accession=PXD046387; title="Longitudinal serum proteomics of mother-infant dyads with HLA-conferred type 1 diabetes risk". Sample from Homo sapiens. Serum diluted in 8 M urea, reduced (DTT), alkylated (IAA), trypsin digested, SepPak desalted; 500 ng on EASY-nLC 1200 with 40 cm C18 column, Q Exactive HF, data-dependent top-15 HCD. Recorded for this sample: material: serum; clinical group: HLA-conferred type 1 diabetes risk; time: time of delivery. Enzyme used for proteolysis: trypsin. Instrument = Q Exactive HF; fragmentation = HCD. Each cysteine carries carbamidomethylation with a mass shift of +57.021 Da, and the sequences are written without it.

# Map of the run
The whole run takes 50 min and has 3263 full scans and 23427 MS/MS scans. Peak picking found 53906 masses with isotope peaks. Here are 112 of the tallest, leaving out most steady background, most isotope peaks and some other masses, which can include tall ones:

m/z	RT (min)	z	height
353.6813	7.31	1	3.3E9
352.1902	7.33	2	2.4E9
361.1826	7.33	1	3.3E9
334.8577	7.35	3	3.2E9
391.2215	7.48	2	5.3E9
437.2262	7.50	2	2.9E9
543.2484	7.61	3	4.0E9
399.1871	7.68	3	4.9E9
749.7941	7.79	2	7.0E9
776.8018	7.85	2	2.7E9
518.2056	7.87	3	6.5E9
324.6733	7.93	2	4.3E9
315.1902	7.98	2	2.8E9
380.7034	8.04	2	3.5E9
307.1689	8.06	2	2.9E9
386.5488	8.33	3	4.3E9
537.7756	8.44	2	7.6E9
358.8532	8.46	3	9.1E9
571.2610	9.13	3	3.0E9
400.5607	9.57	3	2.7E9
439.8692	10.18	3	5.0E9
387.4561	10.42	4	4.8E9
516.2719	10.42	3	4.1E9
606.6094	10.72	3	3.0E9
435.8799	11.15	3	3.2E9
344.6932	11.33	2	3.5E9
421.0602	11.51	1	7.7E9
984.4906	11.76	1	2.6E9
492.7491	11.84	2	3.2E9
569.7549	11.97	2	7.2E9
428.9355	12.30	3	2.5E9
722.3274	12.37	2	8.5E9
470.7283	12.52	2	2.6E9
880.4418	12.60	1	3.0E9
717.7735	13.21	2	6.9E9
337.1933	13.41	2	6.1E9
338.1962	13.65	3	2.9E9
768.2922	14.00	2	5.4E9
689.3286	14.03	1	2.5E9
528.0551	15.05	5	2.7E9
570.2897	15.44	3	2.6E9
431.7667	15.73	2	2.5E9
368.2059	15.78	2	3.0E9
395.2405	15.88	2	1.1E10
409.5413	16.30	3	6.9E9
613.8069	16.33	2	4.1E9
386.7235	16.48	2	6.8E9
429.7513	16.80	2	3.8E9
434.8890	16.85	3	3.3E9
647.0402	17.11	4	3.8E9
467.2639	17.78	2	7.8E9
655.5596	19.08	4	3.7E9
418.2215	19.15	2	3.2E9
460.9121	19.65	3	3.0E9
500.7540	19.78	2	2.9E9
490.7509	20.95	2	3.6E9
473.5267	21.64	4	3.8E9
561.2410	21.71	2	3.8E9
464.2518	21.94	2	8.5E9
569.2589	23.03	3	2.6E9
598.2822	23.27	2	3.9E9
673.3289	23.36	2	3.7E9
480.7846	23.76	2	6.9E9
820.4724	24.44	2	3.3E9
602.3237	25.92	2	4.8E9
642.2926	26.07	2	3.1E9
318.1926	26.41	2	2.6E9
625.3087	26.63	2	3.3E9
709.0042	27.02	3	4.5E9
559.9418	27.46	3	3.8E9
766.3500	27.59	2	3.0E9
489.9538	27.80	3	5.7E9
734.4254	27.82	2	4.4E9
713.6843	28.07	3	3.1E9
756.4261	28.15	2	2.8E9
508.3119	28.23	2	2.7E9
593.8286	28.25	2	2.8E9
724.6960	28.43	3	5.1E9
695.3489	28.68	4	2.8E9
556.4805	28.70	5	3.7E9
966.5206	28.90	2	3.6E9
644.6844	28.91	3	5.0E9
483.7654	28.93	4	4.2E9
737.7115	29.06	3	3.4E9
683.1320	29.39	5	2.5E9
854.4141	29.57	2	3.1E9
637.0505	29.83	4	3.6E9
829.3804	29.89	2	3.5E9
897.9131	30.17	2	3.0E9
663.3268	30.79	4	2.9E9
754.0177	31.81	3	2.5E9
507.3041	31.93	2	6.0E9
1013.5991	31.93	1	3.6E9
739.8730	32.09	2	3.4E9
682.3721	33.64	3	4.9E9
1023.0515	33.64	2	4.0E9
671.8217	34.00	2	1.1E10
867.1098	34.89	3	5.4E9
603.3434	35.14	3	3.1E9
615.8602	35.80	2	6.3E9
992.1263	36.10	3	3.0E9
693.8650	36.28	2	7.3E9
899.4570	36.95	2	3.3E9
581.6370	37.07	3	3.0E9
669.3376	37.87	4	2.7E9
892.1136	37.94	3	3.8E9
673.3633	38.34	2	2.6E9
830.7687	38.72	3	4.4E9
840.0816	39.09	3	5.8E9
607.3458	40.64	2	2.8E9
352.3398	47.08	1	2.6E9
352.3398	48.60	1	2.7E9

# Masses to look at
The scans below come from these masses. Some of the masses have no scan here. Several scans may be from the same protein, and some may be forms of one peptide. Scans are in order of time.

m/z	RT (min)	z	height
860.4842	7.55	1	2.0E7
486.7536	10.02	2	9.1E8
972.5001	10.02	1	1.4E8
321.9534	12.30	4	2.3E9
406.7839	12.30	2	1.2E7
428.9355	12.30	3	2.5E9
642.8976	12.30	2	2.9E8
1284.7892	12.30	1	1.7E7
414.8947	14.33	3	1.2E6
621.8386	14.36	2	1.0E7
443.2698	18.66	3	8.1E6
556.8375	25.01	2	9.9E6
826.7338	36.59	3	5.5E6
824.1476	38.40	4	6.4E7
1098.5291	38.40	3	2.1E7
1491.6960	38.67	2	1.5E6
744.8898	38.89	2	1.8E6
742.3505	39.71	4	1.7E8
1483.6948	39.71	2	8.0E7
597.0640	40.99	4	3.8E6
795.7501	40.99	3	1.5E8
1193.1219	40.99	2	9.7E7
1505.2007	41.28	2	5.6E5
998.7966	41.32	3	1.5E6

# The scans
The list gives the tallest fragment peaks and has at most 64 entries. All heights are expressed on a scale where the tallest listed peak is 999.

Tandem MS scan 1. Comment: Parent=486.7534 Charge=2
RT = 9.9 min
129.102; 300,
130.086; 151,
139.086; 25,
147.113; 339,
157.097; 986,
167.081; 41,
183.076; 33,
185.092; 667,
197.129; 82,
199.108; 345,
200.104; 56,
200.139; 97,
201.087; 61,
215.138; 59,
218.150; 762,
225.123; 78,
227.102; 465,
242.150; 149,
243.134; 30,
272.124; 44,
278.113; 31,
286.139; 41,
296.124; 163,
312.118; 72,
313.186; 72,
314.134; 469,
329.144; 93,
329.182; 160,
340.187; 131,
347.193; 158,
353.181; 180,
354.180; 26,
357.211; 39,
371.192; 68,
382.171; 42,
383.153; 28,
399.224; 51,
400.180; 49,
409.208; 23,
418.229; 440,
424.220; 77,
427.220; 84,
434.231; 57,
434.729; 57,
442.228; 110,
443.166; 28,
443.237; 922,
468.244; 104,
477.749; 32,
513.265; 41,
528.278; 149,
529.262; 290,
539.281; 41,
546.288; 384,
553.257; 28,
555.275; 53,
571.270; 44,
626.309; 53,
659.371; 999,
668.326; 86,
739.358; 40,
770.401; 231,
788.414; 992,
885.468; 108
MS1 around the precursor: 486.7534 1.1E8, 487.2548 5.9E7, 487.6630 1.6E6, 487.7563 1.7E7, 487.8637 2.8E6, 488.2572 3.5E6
Sequence: SPELQAEAK (0.99)
Ions assigned: 129.102 y1-H2O | 130.086 y1-NH3 | 147.113 y1 | 157.097 a2 | 167.081 b2-H2O | 183.076 int(AE-H2O) | 185.092 b2 | 199.108 int(PE-CO) | 200.104 int(QA) | 200.139 y2-H2O | 201.087 int(AE) | 215.138 int(EL-CO) | 218.150 y2 | 225.123 int(EL-H2O) | 227.102 int(PE) | 242.150 int(LQ) | 243.134 int(EL) | 272.124 int(AEA) | 286.139 a3 | 296.124 b3-H2O | 313.186 int(LQA) | 314.134 b3 | 329.144 int(QAE) | 329.182 y3-H2O | 340.187 int(PEL) | 347.193 y3 | 353.181 int(ELQ-H2O) | 371.192 int(ELQ) | 399.224 a4 | 400.180 int(QAEA) | 409.208 b4-H2O | 418.229 y4 | 427.220 b4 | 434.231 y8-H2O++ | 434.729 y8-NH3++ | 442.228 int(ELQA) | 443.237 y8++ | 468.244 int(PELQ) | 477.749 prec-H2O++ | 528.278 y5-H2O | 529.262 y5-NH3 | 539.281 int(PELQA) | 546.288 y5 | 555.275 b5 | 626.309 b6 | 659.371 y6 | 668.326 int(PELQAE) | 770.401 y7-H2O | 788.414 y7 | 885.468 y8

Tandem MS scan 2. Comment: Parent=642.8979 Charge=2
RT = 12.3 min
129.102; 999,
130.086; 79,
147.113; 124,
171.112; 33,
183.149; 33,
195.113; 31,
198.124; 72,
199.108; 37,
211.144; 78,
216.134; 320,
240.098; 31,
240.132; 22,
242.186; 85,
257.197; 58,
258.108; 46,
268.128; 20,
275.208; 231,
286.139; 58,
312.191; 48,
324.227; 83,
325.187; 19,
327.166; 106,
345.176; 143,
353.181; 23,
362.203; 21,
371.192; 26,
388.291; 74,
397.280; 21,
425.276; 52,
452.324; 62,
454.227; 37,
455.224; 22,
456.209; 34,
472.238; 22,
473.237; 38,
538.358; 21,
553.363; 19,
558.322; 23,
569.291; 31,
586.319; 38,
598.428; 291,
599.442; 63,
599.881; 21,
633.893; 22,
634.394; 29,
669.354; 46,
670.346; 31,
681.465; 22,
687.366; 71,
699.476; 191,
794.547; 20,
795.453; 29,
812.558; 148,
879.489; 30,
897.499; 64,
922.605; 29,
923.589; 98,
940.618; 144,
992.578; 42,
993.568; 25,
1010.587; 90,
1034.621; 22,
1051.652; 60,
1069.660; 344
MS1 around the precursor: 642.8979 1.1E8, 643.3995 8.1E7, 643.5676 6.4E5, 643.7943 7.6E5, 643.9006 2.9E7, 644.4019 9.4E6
Sequence: SKEQLTPLIKK (0.99)
Ions assigned: 129.102 y1-H2O | 130.086 y1-NH3 | 147.113 y1 | 183.149 int(PL-CO) | 198.124 b2-H2O | 199.108 b2-NH3 | 211.144 int(PL) | 216.134 b2 | 240.098 int(EQ-H2O) | 242.186 int(IK) | 257.197 y2-H2O | 258.108 int(EQ) | 275.208 y2 | 312.191 int(LTP) | 324.227 int(PLI) | 327.166 b3-H2O | 345.176 b3 | 353.181 int(EQL-H2O) | 371.192 int(EQL) | 388.291 y3 | 425.276 int(LTPL) | 452.324 int(PLIK) | 455.224 b4-H2O | 456.209 b4-NH3 | 472.238 int(EQLT) | 473.237 b4 | 558.322 a5 | 569.291 b5-NH3 | 586.319 b5 | 598.428 y5 | 633.893 prec-H2O++ | 634.394 prec-H2O++ M+1 | 669.354 b6-H2O | 670.346 b6-NH3 | 681.465 y6-H2O | 687.366 b6 | 699.476 y6 | 794.547 y7-H2O | 812.558 y7 | 879.489 b8-H2O | 897.499 b8 | 922.605 y8-H2O | 923.589 y8-NH3 | 940.618 y8 | 992.578 b9-H2O | 993.568 b9-NH3 | 1010.587 b9 | 1051.652 y9-H2O | 1069.660 y9

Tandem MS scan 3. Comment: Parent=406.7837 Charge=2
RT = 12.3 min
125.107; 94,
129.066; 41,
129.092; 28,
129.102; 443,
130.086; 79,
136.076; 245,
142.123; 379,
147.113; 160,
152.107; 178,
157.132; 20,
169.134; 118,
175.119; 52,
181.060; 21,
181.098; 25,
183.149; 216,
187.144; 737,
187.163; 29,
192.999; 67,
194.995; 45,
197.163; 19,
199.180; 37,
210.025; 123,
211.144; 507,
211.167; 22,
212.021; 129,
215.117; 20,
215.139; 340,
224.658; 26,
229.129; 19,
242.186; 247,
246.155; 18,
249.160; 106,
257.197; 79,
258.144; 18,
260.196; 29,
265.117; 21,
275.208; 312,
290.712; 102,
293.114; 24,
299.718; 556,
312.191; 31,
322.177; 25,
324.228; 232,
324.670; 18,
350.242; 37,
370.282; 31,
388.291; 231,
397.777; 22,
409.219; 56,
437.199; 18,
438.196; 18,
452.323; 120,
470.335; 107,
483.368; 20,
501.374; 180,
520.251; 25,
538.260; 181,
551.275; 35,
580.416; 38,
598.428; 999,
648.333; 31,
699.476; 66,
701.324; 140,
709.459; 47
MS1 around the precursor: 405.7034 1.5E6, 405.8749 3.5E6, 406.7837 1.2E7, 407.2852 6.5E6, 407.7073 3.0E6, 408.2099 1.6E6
Relative to scan 2, this peptide measures about 472.23 Da lighter. The two peak together, so the shorter may have broken off the longer in the ion source. Recurring here: that scan's y1, y2, y3, y5 and y6. Shifted by that mass: scan 2's b6 to 215.139 (b2 here).
Sequence: LTPLIKK (0.99)
Ions assigned: 129.102 y1-H2O | 130.086 y1-NH3 | 147.113 y1 | 183.149 int(PL-CO) | 187.144 a2 | 211.144 int(PL) | 215.139 b2 | 242.186 int(IK) | 257.197 y2-H2O | 275.208 y2 | 299.718 y5++ | 312.191 b3 | 324.228 int(PLI) | 350.242 y6++ | 370.282 y3-H2O | 388.291 y3 | 397.777 prec-H2O++ | 452.323 int(PLIK) | 483.368 y4-H2O | 501.374 y4 | 598.428 y5 | 699.476 y6

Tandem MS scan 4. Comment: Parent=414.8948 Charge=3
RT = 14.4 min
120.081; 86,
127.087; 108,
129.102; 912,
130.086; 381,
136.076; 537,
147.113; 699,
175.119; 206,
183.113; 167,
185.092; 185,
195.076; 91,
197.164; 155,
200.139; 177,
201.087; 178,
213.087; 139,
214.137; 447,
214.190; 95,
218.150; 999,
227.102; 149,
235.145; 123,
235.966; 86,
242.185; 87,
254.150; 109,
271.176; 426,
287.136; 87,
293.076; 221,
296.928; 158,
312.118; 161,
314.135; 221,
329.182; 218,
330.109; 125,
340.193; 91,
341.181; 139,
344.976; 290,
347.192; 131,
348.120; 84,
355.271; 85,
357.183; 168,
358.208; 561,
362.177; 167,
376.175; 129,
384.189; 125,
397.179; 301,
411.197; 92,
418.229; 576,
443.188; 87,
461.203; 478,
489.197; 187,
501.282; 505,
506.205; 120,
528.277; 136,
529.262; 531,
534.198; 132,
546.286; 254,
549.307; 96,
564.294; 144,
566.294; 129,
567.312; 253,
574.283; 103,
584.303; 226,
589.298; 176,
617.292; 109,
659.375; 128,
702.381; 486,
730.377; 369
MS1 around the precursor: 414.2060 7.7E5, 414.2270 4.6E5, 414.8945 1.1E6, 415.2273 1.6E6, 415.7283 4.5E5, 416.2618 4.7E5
Relative to scan 1, the neutral mass is about 270.17 Da heavier. Shared peaks include scan 1's y1, y2, y3, y4, y5 and y6. Shifted by that mass: that scan's b3 to 584.303 (b5 here).
Sequence: [+43.0058]-VKSPELQAEAK (0.85)
Ions assigned: 127.087 b2-H2O++ | 129.102 y1-H2O | 130.086 y1-NH3 | 147.113 y1 | 200.139 y2-H2O | 218.150 y2 | 254.150 b2-NH3 | 271.176 b2 | 314.135 int(SPE) | 329.182 y3-H2O | 341.181 b3-NH3 | 347.192 y3 | 358.208 b3 | 418.229 y4 | 528.277 y5-H2O | 529.262 y5-NH3 | 546.286 y5 | 566.294 b5-H2O | 584.303 b5 | 659.375 y6

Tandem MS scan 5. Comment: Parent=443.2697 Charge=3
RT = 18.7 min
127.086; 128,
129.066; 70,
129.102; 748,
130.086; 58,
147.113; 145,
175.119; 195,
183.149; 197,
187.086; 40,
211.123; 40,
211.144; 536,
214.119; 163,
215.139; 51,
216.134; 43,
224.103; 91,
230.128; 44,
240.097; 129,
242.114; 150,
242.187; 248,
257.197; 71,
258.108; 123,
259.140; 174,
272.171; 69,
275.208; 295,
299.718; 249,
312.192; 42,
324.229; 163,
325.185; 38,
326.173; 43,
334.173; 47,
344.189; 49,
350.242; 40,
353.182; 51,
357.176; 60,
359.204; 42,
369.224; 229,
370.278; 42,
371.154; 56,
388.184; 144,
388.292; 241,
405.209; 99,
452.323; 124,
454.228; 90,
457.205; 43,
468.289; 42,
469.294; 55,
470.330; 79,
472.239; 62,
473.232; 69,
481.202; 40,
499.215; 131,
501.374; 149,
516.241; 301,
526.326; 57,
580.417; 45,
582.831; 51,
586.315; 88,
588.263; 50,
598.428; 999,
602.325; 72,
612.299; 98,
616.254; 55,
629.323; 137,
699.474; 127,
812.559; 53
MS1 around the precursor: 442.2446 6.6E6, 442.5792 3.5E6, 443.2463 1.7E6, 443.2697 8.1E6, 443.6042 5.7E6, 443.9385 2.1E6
Relative to scan 2, the neutral mass is about 43.01 Da heavier. The peaks in common include scan 2's y1, y2, y3, y5, y6 and y7. Shifted by that mass: scan 2's b2 to 259.140, b3 to 388.184, b4 to 516.241, b5 to 629.323.
Sequence: [+43.0058]-SKEQLTPLIKK (0.90)
Ions assigned: 129.102 y1-H2O | 130.086 y1-NH3 | 147.113 y1 | 183.149 int(PL-CO) | 211.144 int(PL) | 215.139 int(LT) | 240.097 int(EQ-H2O) | 242.114 b2-NH3 | 242.187 int(IK) | 257.197 y2-H2O | 258.108 int(EQ) | 259.140 b2 | 275.208 y2 | 299.718 y5++ | 312.192 int(LTP) | 324.229 int(PLI) | 350.242 y6++ | 357.176 b6-NH3++ | 370.278 y3-H2O | 371.154 b3-NH3 | 388.184 b3 | 388.292 y3 | 405.209 b7-H2O++ | 452.323 int(PLIK) | 472.239 int(EQLT) | 499.215 b4-NH3 | 501.374 y4 | 516.241 b4 | 526.326 y9-H2O++ | 582.831 b10-NH3++ | 598.428 y5 | 612.299 b5-NH3 | 629.323 b5 | 699.474 y6 | 812.559 y7

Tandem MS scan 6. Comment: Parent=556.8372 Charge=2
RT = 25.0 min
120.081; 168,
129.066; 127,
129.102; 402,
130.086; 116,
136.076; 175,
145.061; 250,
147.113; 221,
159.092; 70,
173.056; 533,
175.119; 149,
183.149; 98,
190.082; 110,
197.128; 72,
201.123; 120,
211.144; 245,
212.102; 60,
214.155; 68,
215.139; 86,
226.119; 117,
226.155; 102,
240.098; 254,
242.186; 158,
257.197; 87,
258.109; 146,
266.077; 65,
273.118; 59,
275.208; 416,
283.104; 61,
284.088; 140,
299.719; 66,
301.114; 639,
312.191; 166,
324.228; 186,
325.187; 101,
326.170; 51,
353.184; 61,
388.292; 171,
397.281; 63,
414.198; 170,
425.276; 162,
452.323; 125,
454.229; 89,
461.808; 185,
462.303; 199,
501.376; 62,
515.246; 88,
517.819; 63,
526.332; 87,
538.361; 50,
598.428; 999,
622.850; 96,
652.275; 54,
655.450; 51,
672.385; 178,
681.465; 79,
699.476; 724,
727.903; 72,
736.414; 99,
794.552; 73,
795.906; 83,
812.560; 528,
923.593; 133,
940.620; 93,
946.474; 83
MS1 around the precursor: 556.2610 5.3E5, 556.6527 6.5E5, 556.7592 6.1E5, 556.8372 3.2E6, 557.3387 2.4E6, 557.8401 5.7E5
Relative to scan 5, the neutral mass is about 215.13 Da lighter. Shared peaks include scan 5's y1, y2, y3, y4, y5, y5++, y6 and y7. Moved by the same mass: that scan's b3 to 173.056 (b1 here), b4 to 301.114 (b2 here), b5 to 414.198 (b3 here).
Sequence: [+43.0058]-EQLTPLIKK (0.90)
Ions assigned: 129.102 y1-H2O | 130.086 y1-NH3 | 145.061 a1 | 147.113 y1 | 173.056 b1 | 183.149 int(PL-CO) | 197.128 int(LT-H2O) | 211.144 int(PL) | 215.139 int(LT) | 242.186 int(IK) | 257.197 y2-H2O | 273.118 a2 | 275.208 y2 | 283.104 b2-H2O | 284.088 b2-NH3 | 299.719 y5++ | 301.114 b2 | 312.191 int(LTP) | 324.228 int(PLI) | 388.292 y3 | 414.198 b3 | 425.276 int(LTPL) | 452.323 int(PLIK) | 461.808 y8-H2O++ | 462.303 y8-NH3++ | 501.376 y4 | 515.246 b4 | 598.428 y5 | 681.465 y6-H2O | 699.476 y6 | 794.552 y7-H2O | 812.560 y7 | 923.593 y8-NH3 | 940.620 y8

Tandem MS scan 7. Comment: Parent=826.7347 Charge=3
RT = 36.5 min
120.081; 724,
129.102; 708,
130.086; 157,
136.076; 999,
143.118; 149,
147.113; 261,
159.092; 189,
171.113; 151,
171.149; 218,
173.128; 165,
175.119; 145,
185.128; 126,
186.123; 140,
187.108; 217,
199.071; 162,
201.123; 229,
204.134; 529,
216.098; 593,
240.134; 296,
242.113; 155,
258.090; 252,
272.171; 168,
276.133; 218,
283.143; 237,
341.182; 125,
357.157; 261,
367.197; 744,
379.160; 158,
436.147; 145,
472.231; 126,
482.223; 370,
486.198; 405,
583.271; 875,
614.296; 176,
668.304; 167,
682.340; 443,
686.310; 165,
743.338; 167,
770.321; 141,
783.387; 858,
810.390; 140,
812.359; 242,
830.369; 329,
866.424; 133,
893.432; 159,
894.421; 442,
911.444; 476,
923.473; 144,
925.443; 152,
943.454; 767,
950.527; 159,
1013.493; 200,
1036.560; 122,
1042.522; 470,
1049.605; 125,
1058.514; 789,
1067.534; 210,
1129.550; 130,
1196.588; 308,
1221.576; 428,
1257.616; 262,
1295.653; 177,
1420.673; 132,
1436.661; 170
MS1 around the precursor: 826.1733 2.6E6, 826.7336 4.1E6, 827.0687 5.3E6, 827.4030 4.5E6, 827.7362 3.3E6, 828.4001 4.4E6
Sequence: KEPCVESLVSQYFQTVTDYGK (0.99)
Ions assigned: 120.081 imm. F | 129.102 y1-H2O | 130.086 y1-NH3 | 136.076 imm. Y | 147.113 y1 | 173.128 int(SL-CO) | 186.123 y2-H2O | 187.108 y2-NH3 | 201.123 int(SL) | 204.134 y2 | 216.098 int(SQ) | 240.134 b2-H2O | 258.090 int(PC) | 276.133 int(FQ) | 357.157 int(PCV) | 367.197 y3 | 379.160 int(SQY) | 472.231 b8++ | 482.223 y4 | 486.198 int(EPCV) | 583.271 y5 | 614.296 b5 | 682.340 y6 | 743.338 b6 | 783.387 y7 | 812.359 b7-H2O | 830.369 b7 | 893.432 y8-H2O | 894.421 y8-NH3 | 911.444 y8 | 925.443 b8-H2O | 943.454 b8 | 1042.522 b9 | 1058.514 y9 | 1129.550 b10 | 1221.576 y10 | 1257.616 b11 | 1420.673 b12 | 1436.661 y12

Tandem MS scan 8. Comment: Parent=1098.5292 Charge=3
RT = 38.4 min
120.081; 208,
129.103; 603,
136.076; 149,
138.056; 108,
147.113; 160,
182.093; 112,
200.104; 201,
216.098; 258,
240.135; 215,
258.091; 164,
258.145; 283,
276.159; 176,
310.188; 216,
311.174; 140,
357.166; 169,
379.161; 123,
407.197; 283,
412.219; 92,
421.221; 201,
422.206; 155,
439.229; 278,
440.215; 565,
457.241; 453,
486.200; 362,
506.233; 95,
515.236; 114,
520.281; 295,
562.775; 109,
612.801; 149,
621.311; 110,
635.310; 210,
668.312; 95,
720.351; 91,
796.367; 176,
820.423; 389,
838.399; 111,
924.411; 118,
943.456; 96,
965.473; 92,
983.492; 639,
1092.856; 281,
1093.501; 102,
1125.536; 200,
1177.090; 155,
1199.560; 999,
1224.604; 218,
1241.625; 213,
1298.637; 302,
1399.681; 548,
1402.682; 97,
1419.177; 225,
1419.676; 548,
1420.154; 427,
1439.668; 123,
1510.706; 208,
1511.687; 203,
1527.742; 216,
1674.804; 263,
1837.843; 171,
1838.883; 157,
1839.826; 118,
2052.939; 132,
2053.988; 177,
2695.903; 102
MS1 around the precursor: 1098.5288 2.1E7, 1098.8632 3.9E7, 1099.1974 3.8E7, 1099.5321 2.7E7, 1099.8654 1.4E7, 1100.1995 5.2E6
Sequence: QAKEPCVESLVSQYFQTVTDYGKDLMEK (0.99)
Ions assigned: 120.081 imm. F | 129.103 y1-H2O | 136.076 imm. Y | 147.113 y1 | 182.093 b2-H2O | 200.104 b2 | 216.098 int(SQ) | 258.091 int(PC) | 258.145 y2-H2O | 276.159 y2 | 310.188 b3-H2O | 311.174 b3-NH3 | 379.161 int(SQY) | 407.197 y3 | 439.229 b4-H2O | 440.215 b4-NH3 | 457.241 b4 | 486.200 int(EPCV) | 506.233 b9-H2O++ | 515.236 b9++ | 520.281 y4 | 562.775 b10-H2O++ | 612.801 b11-NH3++ | 621.311 b11++ | 635.310 y5 | 720.351 b13-NH3++ | 796.367 b7-NH3 | 820.423 y7 | 924.411 b8-H2O | 965.473 y8-H2O | 983.492 y8 | 1092.856 prec-NH3+++ | 1125.536 b10-NH3 | 1199.560 y10 | 1224.604 b11-NH3 | 1241.625 b11 | 1298.637 y11 | 1399.681 y12 | 1419.177 y24++ | 1419.676 y24++ M+1 | 1439.668 b13-NH3 | 1510.706 y13-NH3 | 1527.742 y13 | 1674.804 y14 | 1837.843 y15 | 2052.939 y17

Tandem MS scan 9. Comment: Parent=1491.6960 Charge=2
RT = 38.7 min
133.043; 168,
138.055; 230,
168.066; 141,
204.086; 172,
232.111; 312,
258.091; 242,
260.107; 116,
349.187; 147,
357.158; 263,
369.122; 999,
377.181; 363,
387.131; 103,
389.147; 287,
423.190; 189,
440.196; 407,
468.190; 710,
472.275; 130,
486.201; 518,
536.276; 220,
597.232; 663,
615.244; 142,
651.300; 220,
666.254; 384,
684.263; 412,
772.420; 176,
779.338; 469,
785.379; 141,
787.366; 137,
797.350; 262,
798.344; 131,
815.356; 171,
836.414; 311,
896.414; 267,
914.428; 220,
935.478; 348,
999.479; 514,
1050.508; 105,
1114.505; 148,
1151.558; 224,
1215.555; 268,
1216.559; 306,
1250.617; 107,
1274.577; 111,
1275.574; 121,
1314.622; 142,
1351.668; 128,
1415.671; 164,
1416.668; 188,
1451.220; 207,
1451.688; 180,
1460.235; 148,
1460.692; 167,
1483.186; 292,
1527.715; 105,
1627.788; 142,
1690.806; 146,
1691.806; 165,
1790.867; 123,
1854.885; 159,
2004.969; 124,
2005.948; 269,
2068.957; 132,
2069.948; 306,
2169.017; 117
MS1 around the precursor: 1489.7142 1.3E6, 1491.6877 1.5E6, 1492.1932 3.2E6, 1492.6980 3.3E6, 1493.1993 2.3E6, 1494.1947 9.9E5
Sequence: EPCVESLVSQYFQTVTDYGKDLM[+15.9949]EK (0.99)
Ions assigned: 133.043 imm. C(cam) | 232.111 int(CV-CO) | 258.091 int(PC) | 260.107 int(CV) | 349.187 int(YGK) | 357.158 int(PCV) | 369.122 b3-H2O | 377.181 int(FQT) | 387.131 b3 | 389.147 int(CVE) | 423.190 y3 | 468.190 b4-H2O | 472.275 y4-CH4SO | 486.201 b4 | 536.276 y4 | 597.232 b5-H2O | 615.244 b5 | 651.300 y5 | 684.263 b6-H2O | 772.420 y7-CH4SO | 787.366 a7 | 797.350 b7-H2O | 815.356 b7 | 836.414 y7 | 896.414 b8-H2O | 914.428 b8 | 935.478 y8-CH4SO | 999.479 y8 | 1050.508 y9-CH4SO | 1114.505 y9 | 1151.558 y10-CH4SO | 1215.555 y10 | 1216.559 y10 M+1 | 1250.617 y11-CH4SO | 1274.577 b11-H2O | 1275.574 b11-H2O M+1 | 1314.622 y11 | 1351.668 y12-CH4SO | 1415.671 y12 | 1416.668 y12 M+1 | 1483.186 prec-NH3++ | 1690.806 y14 | 1691.806 y14 M+1 | 2068.957 y17 | 2069.948 y17 M+1

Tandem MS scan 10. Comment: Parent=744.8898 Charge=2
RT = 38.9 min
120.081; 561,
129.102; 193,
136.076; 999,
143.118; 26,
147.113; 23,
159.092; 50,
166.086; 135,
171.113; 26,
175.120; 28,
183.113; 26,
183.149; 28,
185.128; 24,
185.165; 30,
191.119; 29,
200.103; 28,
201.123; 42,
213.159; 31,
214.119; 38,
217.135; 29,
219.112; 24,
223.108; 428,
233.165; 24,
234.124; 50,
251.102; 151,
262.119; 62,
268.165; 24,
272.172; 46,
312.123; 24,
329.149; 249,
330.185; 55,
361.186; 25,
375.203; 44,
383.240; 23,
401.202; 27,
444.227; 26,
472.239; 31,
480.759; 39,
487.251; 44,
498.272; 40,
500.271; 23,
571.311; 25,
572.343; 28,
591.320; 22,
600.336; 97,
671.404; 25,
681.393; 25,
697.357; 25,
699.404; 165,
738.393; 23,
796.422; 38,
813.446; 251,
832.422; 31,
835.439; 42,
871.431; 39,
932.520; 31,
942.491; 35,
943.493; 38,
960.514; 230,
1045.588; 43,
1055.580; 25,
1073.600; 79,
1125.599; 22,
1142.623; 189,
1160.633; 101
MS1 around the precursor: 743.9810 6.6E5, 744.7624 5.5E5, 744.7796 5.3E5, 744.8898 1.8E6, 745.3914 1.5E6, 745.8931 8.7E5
Sequence: KAGTELVNFLSYF (0.99)
Ions assigned: 120.081 imm. F | 136.076 imm. Y | 166.086 y1 | 183.113 b2-NH3 | 185.165 int(LV-CO) | 201.123 int(LS) | 213.159 int(LV) | 214.119 int(VN) | 223.108 int(SY-CO) | 234.124 int(NF-CO) | 251.102 int(SY) | 262.119 int(NF) | 329.149 y2 | 361.186 int(VNF) | 375.203 int(NFL) | 401.202 int(GTEL) | 480.759 b9++ | 487.251 b5 | 572.343 a6 | 600.336 b6 | 681.393 b7-H2O | 699.404 b7 | 796.422 b8-NH3 | 813.446 b8 | 871.431 y7-H2O | 932.520 a9 | 943.493 b9-NH3 | 960.514 b9 | 1055.580 b10-H2O | 1073.600 b10 | 1142.623 b11-H2O | 1160.633 b11

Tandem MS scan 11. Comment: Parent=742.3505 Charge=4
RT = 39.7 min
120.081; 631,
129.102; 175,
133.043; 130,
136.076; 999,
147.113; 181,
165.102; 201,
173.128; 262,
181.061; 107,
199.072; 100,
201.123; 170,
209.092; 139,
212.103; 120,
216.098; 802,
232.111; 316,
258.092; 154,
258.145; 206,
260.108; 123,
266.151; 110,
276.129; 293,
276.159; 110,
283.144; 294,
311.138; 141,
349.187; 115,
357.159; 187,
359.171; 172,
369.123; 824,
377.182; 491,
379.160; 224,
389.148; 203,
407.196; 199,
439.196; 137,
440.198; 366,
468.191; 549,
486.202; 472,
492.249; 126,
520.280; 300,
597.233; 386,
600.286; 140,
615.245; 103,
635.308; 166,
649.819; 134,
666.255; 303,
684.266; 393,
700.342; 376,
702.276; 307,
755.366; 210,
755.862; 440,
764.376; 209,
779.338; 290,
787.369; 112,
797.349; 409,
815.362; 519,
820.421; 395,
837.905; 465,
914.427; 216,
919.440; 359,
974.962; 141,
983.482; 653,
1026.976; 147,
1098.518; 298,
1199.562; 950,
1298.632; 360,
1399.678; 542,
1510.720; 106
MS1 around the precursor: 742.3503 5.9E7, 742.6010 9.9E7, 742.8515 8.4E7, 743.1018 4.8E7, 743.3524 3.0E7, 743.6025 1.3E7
Compared with scan 9, this peptide measures about 16.00 Da lighter. The peaks in common include that scan's b4, b5, b7 and b8. Moved by the same mass: scan 9's y3 to 407.196, y4 to 520.280, y5 to 635.308, y7 to 820.421, y8 to 983.482.
Sequence: EPCVESLVSQYFQTVTDYGKDLMEK (0.99)
Ions assigned: 120.081 imm. F | 129.102 y1-H2O | 133.043 imm. C(cam) | 136.076 imm. Y | 147.113 y1 | 173.128 int(SL-CO) | 201.123 int(SL) | 209.092 b2-H2O | 216.098 int(SQ) | 232.111 int(CV-CO) | 258.092 int(PC) | 258.145 y2-H2O | 260.108 int(CV) | 276.159 y2 | 283.144 int(YF-CO) | 311.138 int(YF) | 349.187 int(YGK) | 357.159 int(PCV) | 359.171 int(FQT-H2O) | 369.123 b3-H2O | 377.182 int(FQT) | 379.160 int(SQY) | 389.148 int(CVE) | 407.196 y3 | 439.196 int(QYF) | 468.191 b4-H2O | 486.202 b4 | 492.249 y8++ | 520.280 y4 | 597.233 b5-H2O | 600.286 y10++ | 615.245 b5 | 635.308 y5 | 649.819 y11++ | 684.266 b6-H2O | 700.342 y12++ | 702.276 b6 | 755.366 y13-H2O++ | 755.862 y13-NH3++ | 764.376 y13++ | 787.369 a7 | 797.349 b7-H2O | 815.362 b7 | 820.421 y7 | 837.905 y14++ | 914.427 b8 | 919.440 y15++ | 974.962 y16-NH3++ | 983.482 y8 | 1026.976 y17++ | 1098.518 y9 | 1199.562 y10 | 1298.632 y11 | 1399.678 y12 | 1510.720 y13-NH3

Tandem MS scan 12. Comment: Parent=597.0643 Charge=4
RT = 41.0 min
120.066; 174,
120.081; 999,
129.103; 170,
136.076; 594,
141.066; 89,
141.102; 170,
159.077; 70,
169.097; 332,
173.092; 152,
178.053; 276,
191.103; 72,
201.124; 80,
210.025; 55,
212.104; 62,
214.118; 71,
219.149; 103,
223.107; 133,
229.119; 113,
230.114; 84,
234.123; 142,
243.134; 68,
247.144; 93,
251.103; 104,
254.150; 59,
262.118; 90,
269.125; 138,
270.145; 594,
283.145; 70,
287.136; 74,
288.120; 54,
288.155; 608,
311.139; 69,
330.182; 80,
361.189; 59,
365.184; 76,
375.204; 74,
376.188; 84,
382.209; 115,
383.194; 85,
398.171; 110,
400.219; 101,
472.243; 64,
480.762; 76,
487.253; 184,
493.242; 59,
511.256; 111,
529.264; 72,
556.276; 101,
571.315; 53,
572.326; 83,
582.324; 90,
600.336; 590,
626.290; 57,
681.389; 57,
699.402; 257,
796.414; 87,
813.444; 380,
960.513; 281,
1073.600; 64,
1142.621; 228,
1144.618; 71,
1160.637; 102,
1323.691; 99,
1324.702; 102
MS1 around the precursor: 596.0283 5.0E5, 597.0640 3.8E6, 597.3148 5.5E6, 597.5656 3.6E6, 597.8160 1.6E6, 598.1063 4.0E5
Compared with scan 10, this peptide measures about 896.46 Da heavier. The peaks in common include that scan's b5, b6, b7, b8, b9, b9++, b10 and b11.
Sequence: KAGTELVNFLSYFVELGTQPAT (0.99)
Ions assigned: 120.066 y1 | 120.081 b3-H2O++ | 136.076 imm. Y | 141.066 int(GT-H2O) | 141.102 int(PA-CO) | 159.077 int(GT) | 169.097 int(PA) | 173.092 y2-H2O | 191.103 y2 | 201.124 int(LS) | 212.104 int(TQ-H2O) | 214.118 int(VN) | 219.149 int(FV-CO) | 223.107 int(SY-CO) | 229.119 int(VE) | 230.114 int(TQ) | 234.123 int(NF-CO) | 243.134 int(EL) | 247.144 int(FV) | 251.103 int(SY) | 262.118 int(NF) | 269.125 int(GTQ-H2O) | 270.145 y3-H2O | 283.145 int(YF-CO) | 287.136 int(GTQ) | 288.120 int(GTE) | 288.155 y3 | 311.139 int(YF) | 361.189 int(VNF) | 375.204 int(NFL) | 376.188 int(FVE) | 398.171 int(SYF) | 400.219 int(LGTQ) | 472.243 b9-NH3++ | 480.762 b9++ | 487.253 b5 | 511.256 int(FLSY) | 556.276 y6-H2O | 582.324 b6-H2O | 600.336 b6 | 681.389 b7-H2O | 699.402 b7 | 796.414 b8-NH3 | 813.444 b8 | 960.513 b9 | 1073.600 b10 | 1142.621 b11-H2O | 1160.637 b11 | 1323.691 b12 | 1324.702 b12 M+1

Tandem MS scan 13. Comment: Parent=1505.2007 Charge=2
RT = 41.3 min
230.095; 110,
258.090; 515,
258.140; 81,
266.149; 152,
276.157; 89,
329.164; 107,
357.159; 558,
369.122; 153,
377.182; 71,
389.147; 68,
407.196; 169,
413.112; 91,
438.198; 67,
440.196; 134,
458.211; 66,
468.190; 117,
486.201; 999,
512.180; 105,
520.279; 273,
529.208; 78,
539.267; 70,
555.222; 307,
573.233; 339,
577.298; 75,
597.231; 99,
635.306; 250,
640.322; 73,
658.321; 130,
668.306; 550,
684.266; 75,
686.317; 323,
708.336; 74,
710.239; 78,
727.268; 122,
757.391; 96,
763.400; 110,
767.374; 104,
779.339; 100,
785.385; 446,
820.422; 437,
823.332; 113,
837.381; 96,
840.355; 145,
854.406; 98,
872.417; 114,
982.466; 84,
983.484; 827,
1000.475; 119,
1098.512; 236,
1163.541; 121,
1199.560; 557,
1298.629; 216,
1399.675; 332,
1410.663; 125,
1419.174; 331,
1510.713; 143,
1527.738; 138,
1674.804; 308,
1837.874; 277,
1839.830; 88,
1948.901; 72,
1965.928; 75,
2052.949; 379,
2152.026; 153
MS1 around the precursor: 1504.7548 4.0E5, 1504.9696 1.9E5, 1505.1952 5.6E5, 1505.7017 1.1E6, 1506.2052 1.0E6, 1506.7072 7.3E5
Sequence: none found

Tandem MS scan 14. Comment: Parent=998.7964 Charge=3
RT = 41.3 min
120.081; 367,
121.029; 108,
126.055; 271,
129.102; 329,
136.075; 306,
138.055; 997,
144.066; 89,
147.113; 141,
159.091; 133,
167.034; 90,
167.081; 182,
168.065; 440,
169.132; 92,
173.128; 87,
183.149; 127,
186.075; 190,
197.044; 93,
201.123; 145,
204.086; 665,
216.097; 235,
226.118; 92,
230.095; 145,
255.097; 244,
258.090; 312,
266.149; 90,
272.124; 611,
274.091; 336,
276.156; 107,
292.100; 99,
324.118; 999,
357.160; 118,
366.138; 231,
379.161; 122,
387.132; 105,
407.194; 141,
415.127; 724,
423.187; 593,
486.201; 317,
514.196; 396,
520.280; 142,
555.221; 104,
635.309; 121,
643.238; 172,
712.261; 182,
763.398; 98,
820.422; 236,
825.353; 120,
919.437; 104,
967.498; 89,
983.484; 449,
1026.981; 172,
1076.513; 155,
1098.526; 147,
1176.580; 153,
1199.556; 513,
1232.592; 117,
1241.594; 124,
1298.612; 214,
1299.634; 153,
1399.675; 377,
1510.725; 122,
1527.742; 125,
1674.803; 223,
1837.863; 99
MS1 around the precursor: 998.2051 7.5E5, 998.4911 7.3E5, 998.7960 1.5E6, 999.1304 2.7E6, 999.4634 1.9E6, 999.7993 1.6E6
Against scan 11, the neutral mass is about 27.99 Da heavier. Recurring here: scan 11's y4, y5, y7, y8, y10, y12, y15++ and y17++. Moved by the same mass: that scan's b4 to 514.196, b5 to 643.238.
Sequence: [+27.9949]-EPCVESLVSQYFQTVTDYGKDLMEK (0.90)
Ions assigned: 120.081 imm. F | 129.102 y1-H2O | 136.075 imm. Y | 147.113 y1 | 173.128 int(SL-CO) | 201.123 int(SL) | 216.097 int(SQ) | 230.095 int(PC-CO) | 255.097 b2 | 258.090 int(PC) | 276.156 y2 | 357.160 int(PCV) | 379.161 int(SQY) | 387.132 a3 | 407.194 y3 | 415.127 b3 | 486.201 a4 | 514.196 b4 | 520.280 y4 | 635.309 y5 | 643.238 b5 | 712.261 b6-H2O | 763.398 y6 | 820.422 y7 | 825.353 b7-H2O | 919.437 y15++ | 983.484 y8 | 1026.981 y17++ | 1076.513 y18++ | 1176.580 y20++ | 1199.556 y10 | 1232.592 y21-NH3++ | 1399.675 y12 | 1527.742 y13 | 1674.803 y14 | 1837.863 y15

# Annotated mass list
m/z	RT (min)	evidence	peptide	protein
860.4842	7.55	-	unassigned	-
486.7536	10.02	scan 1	SPELQAEAK	APOA2
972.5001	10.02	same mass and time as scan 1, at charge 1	SPELQAEAK	APOA2
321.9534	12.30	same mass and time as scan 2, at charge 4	SKEQLTPLIKK	APOA2
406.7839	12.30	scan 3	LTPLIKK	APOA2 (or a close relative)
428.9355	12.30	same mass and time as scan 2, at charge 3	SKEQLTPLIKK	APOA2
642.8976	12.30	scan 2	SKEQLTPLIKK	APOA2
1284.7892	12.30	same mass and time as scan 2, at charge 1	SKEQLTPLIKK	APOA2
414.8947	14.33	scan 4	[+43.0058]-VKSPELQAEAK	APOA2
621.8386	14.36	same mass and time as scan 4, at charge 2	[+43.0058]-VKSPELQAEAK	APOA2
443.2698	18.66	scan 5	[+43.0058]-SKEQLTPLIKK	APOA2
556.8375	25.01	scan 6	[+43.0058]-EQLTPLIKK	APOA2
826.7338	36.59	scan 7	KEPCVESLVSQYFQTVTDYGK	APOA2
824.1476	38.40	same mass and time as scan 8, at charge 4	QAKEPCVESLVSQYFQTVTDYGKDLMEK	APOA2
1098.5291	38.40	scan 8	QAKEPCVESLVSQYFQTVTDYGKDLMEK	APOA2
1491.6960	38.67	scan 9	EPCVESLVSQYFQTVTDYGKDLM[+15.9949]EK	APOA2
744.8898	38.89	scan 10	KAGTELVNFLSYF	APOA2
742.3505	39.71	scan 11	EPCVESLVSQYFQTVTDYGKDLMEK	APOA2
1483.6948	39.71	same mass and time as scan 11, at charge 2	EPCVESLVSQYFQTVTDYGKDLMEK	APOA2
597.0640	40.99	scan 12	KAGTELVNFLSYFVELGTQPAT	APOA2
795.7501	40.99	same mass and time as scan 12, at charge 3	KAGTELVNFLSYFVELGTQPAT	APOA2
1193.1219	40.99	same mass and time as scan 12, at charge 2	KAGTELVNFLSYFVELGTQPAT	APOA2
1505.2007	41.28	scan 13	unassigned	-
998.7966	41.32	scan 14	[+27.9949]-EPCVESLVSQYFQTVTDYGKDLMEK	APOA2

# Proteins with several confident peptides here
- Scans 1, 2, 3, 4, 5, 6, 7, 8, 9, 10, 11, 12 and 14: 10 peptides of Apolipoprotein A-II (APOA2, P02652). These scans cover residues 24-62 and 68-99 of its 100 residues. 1 of the peptides could also come from a close relative.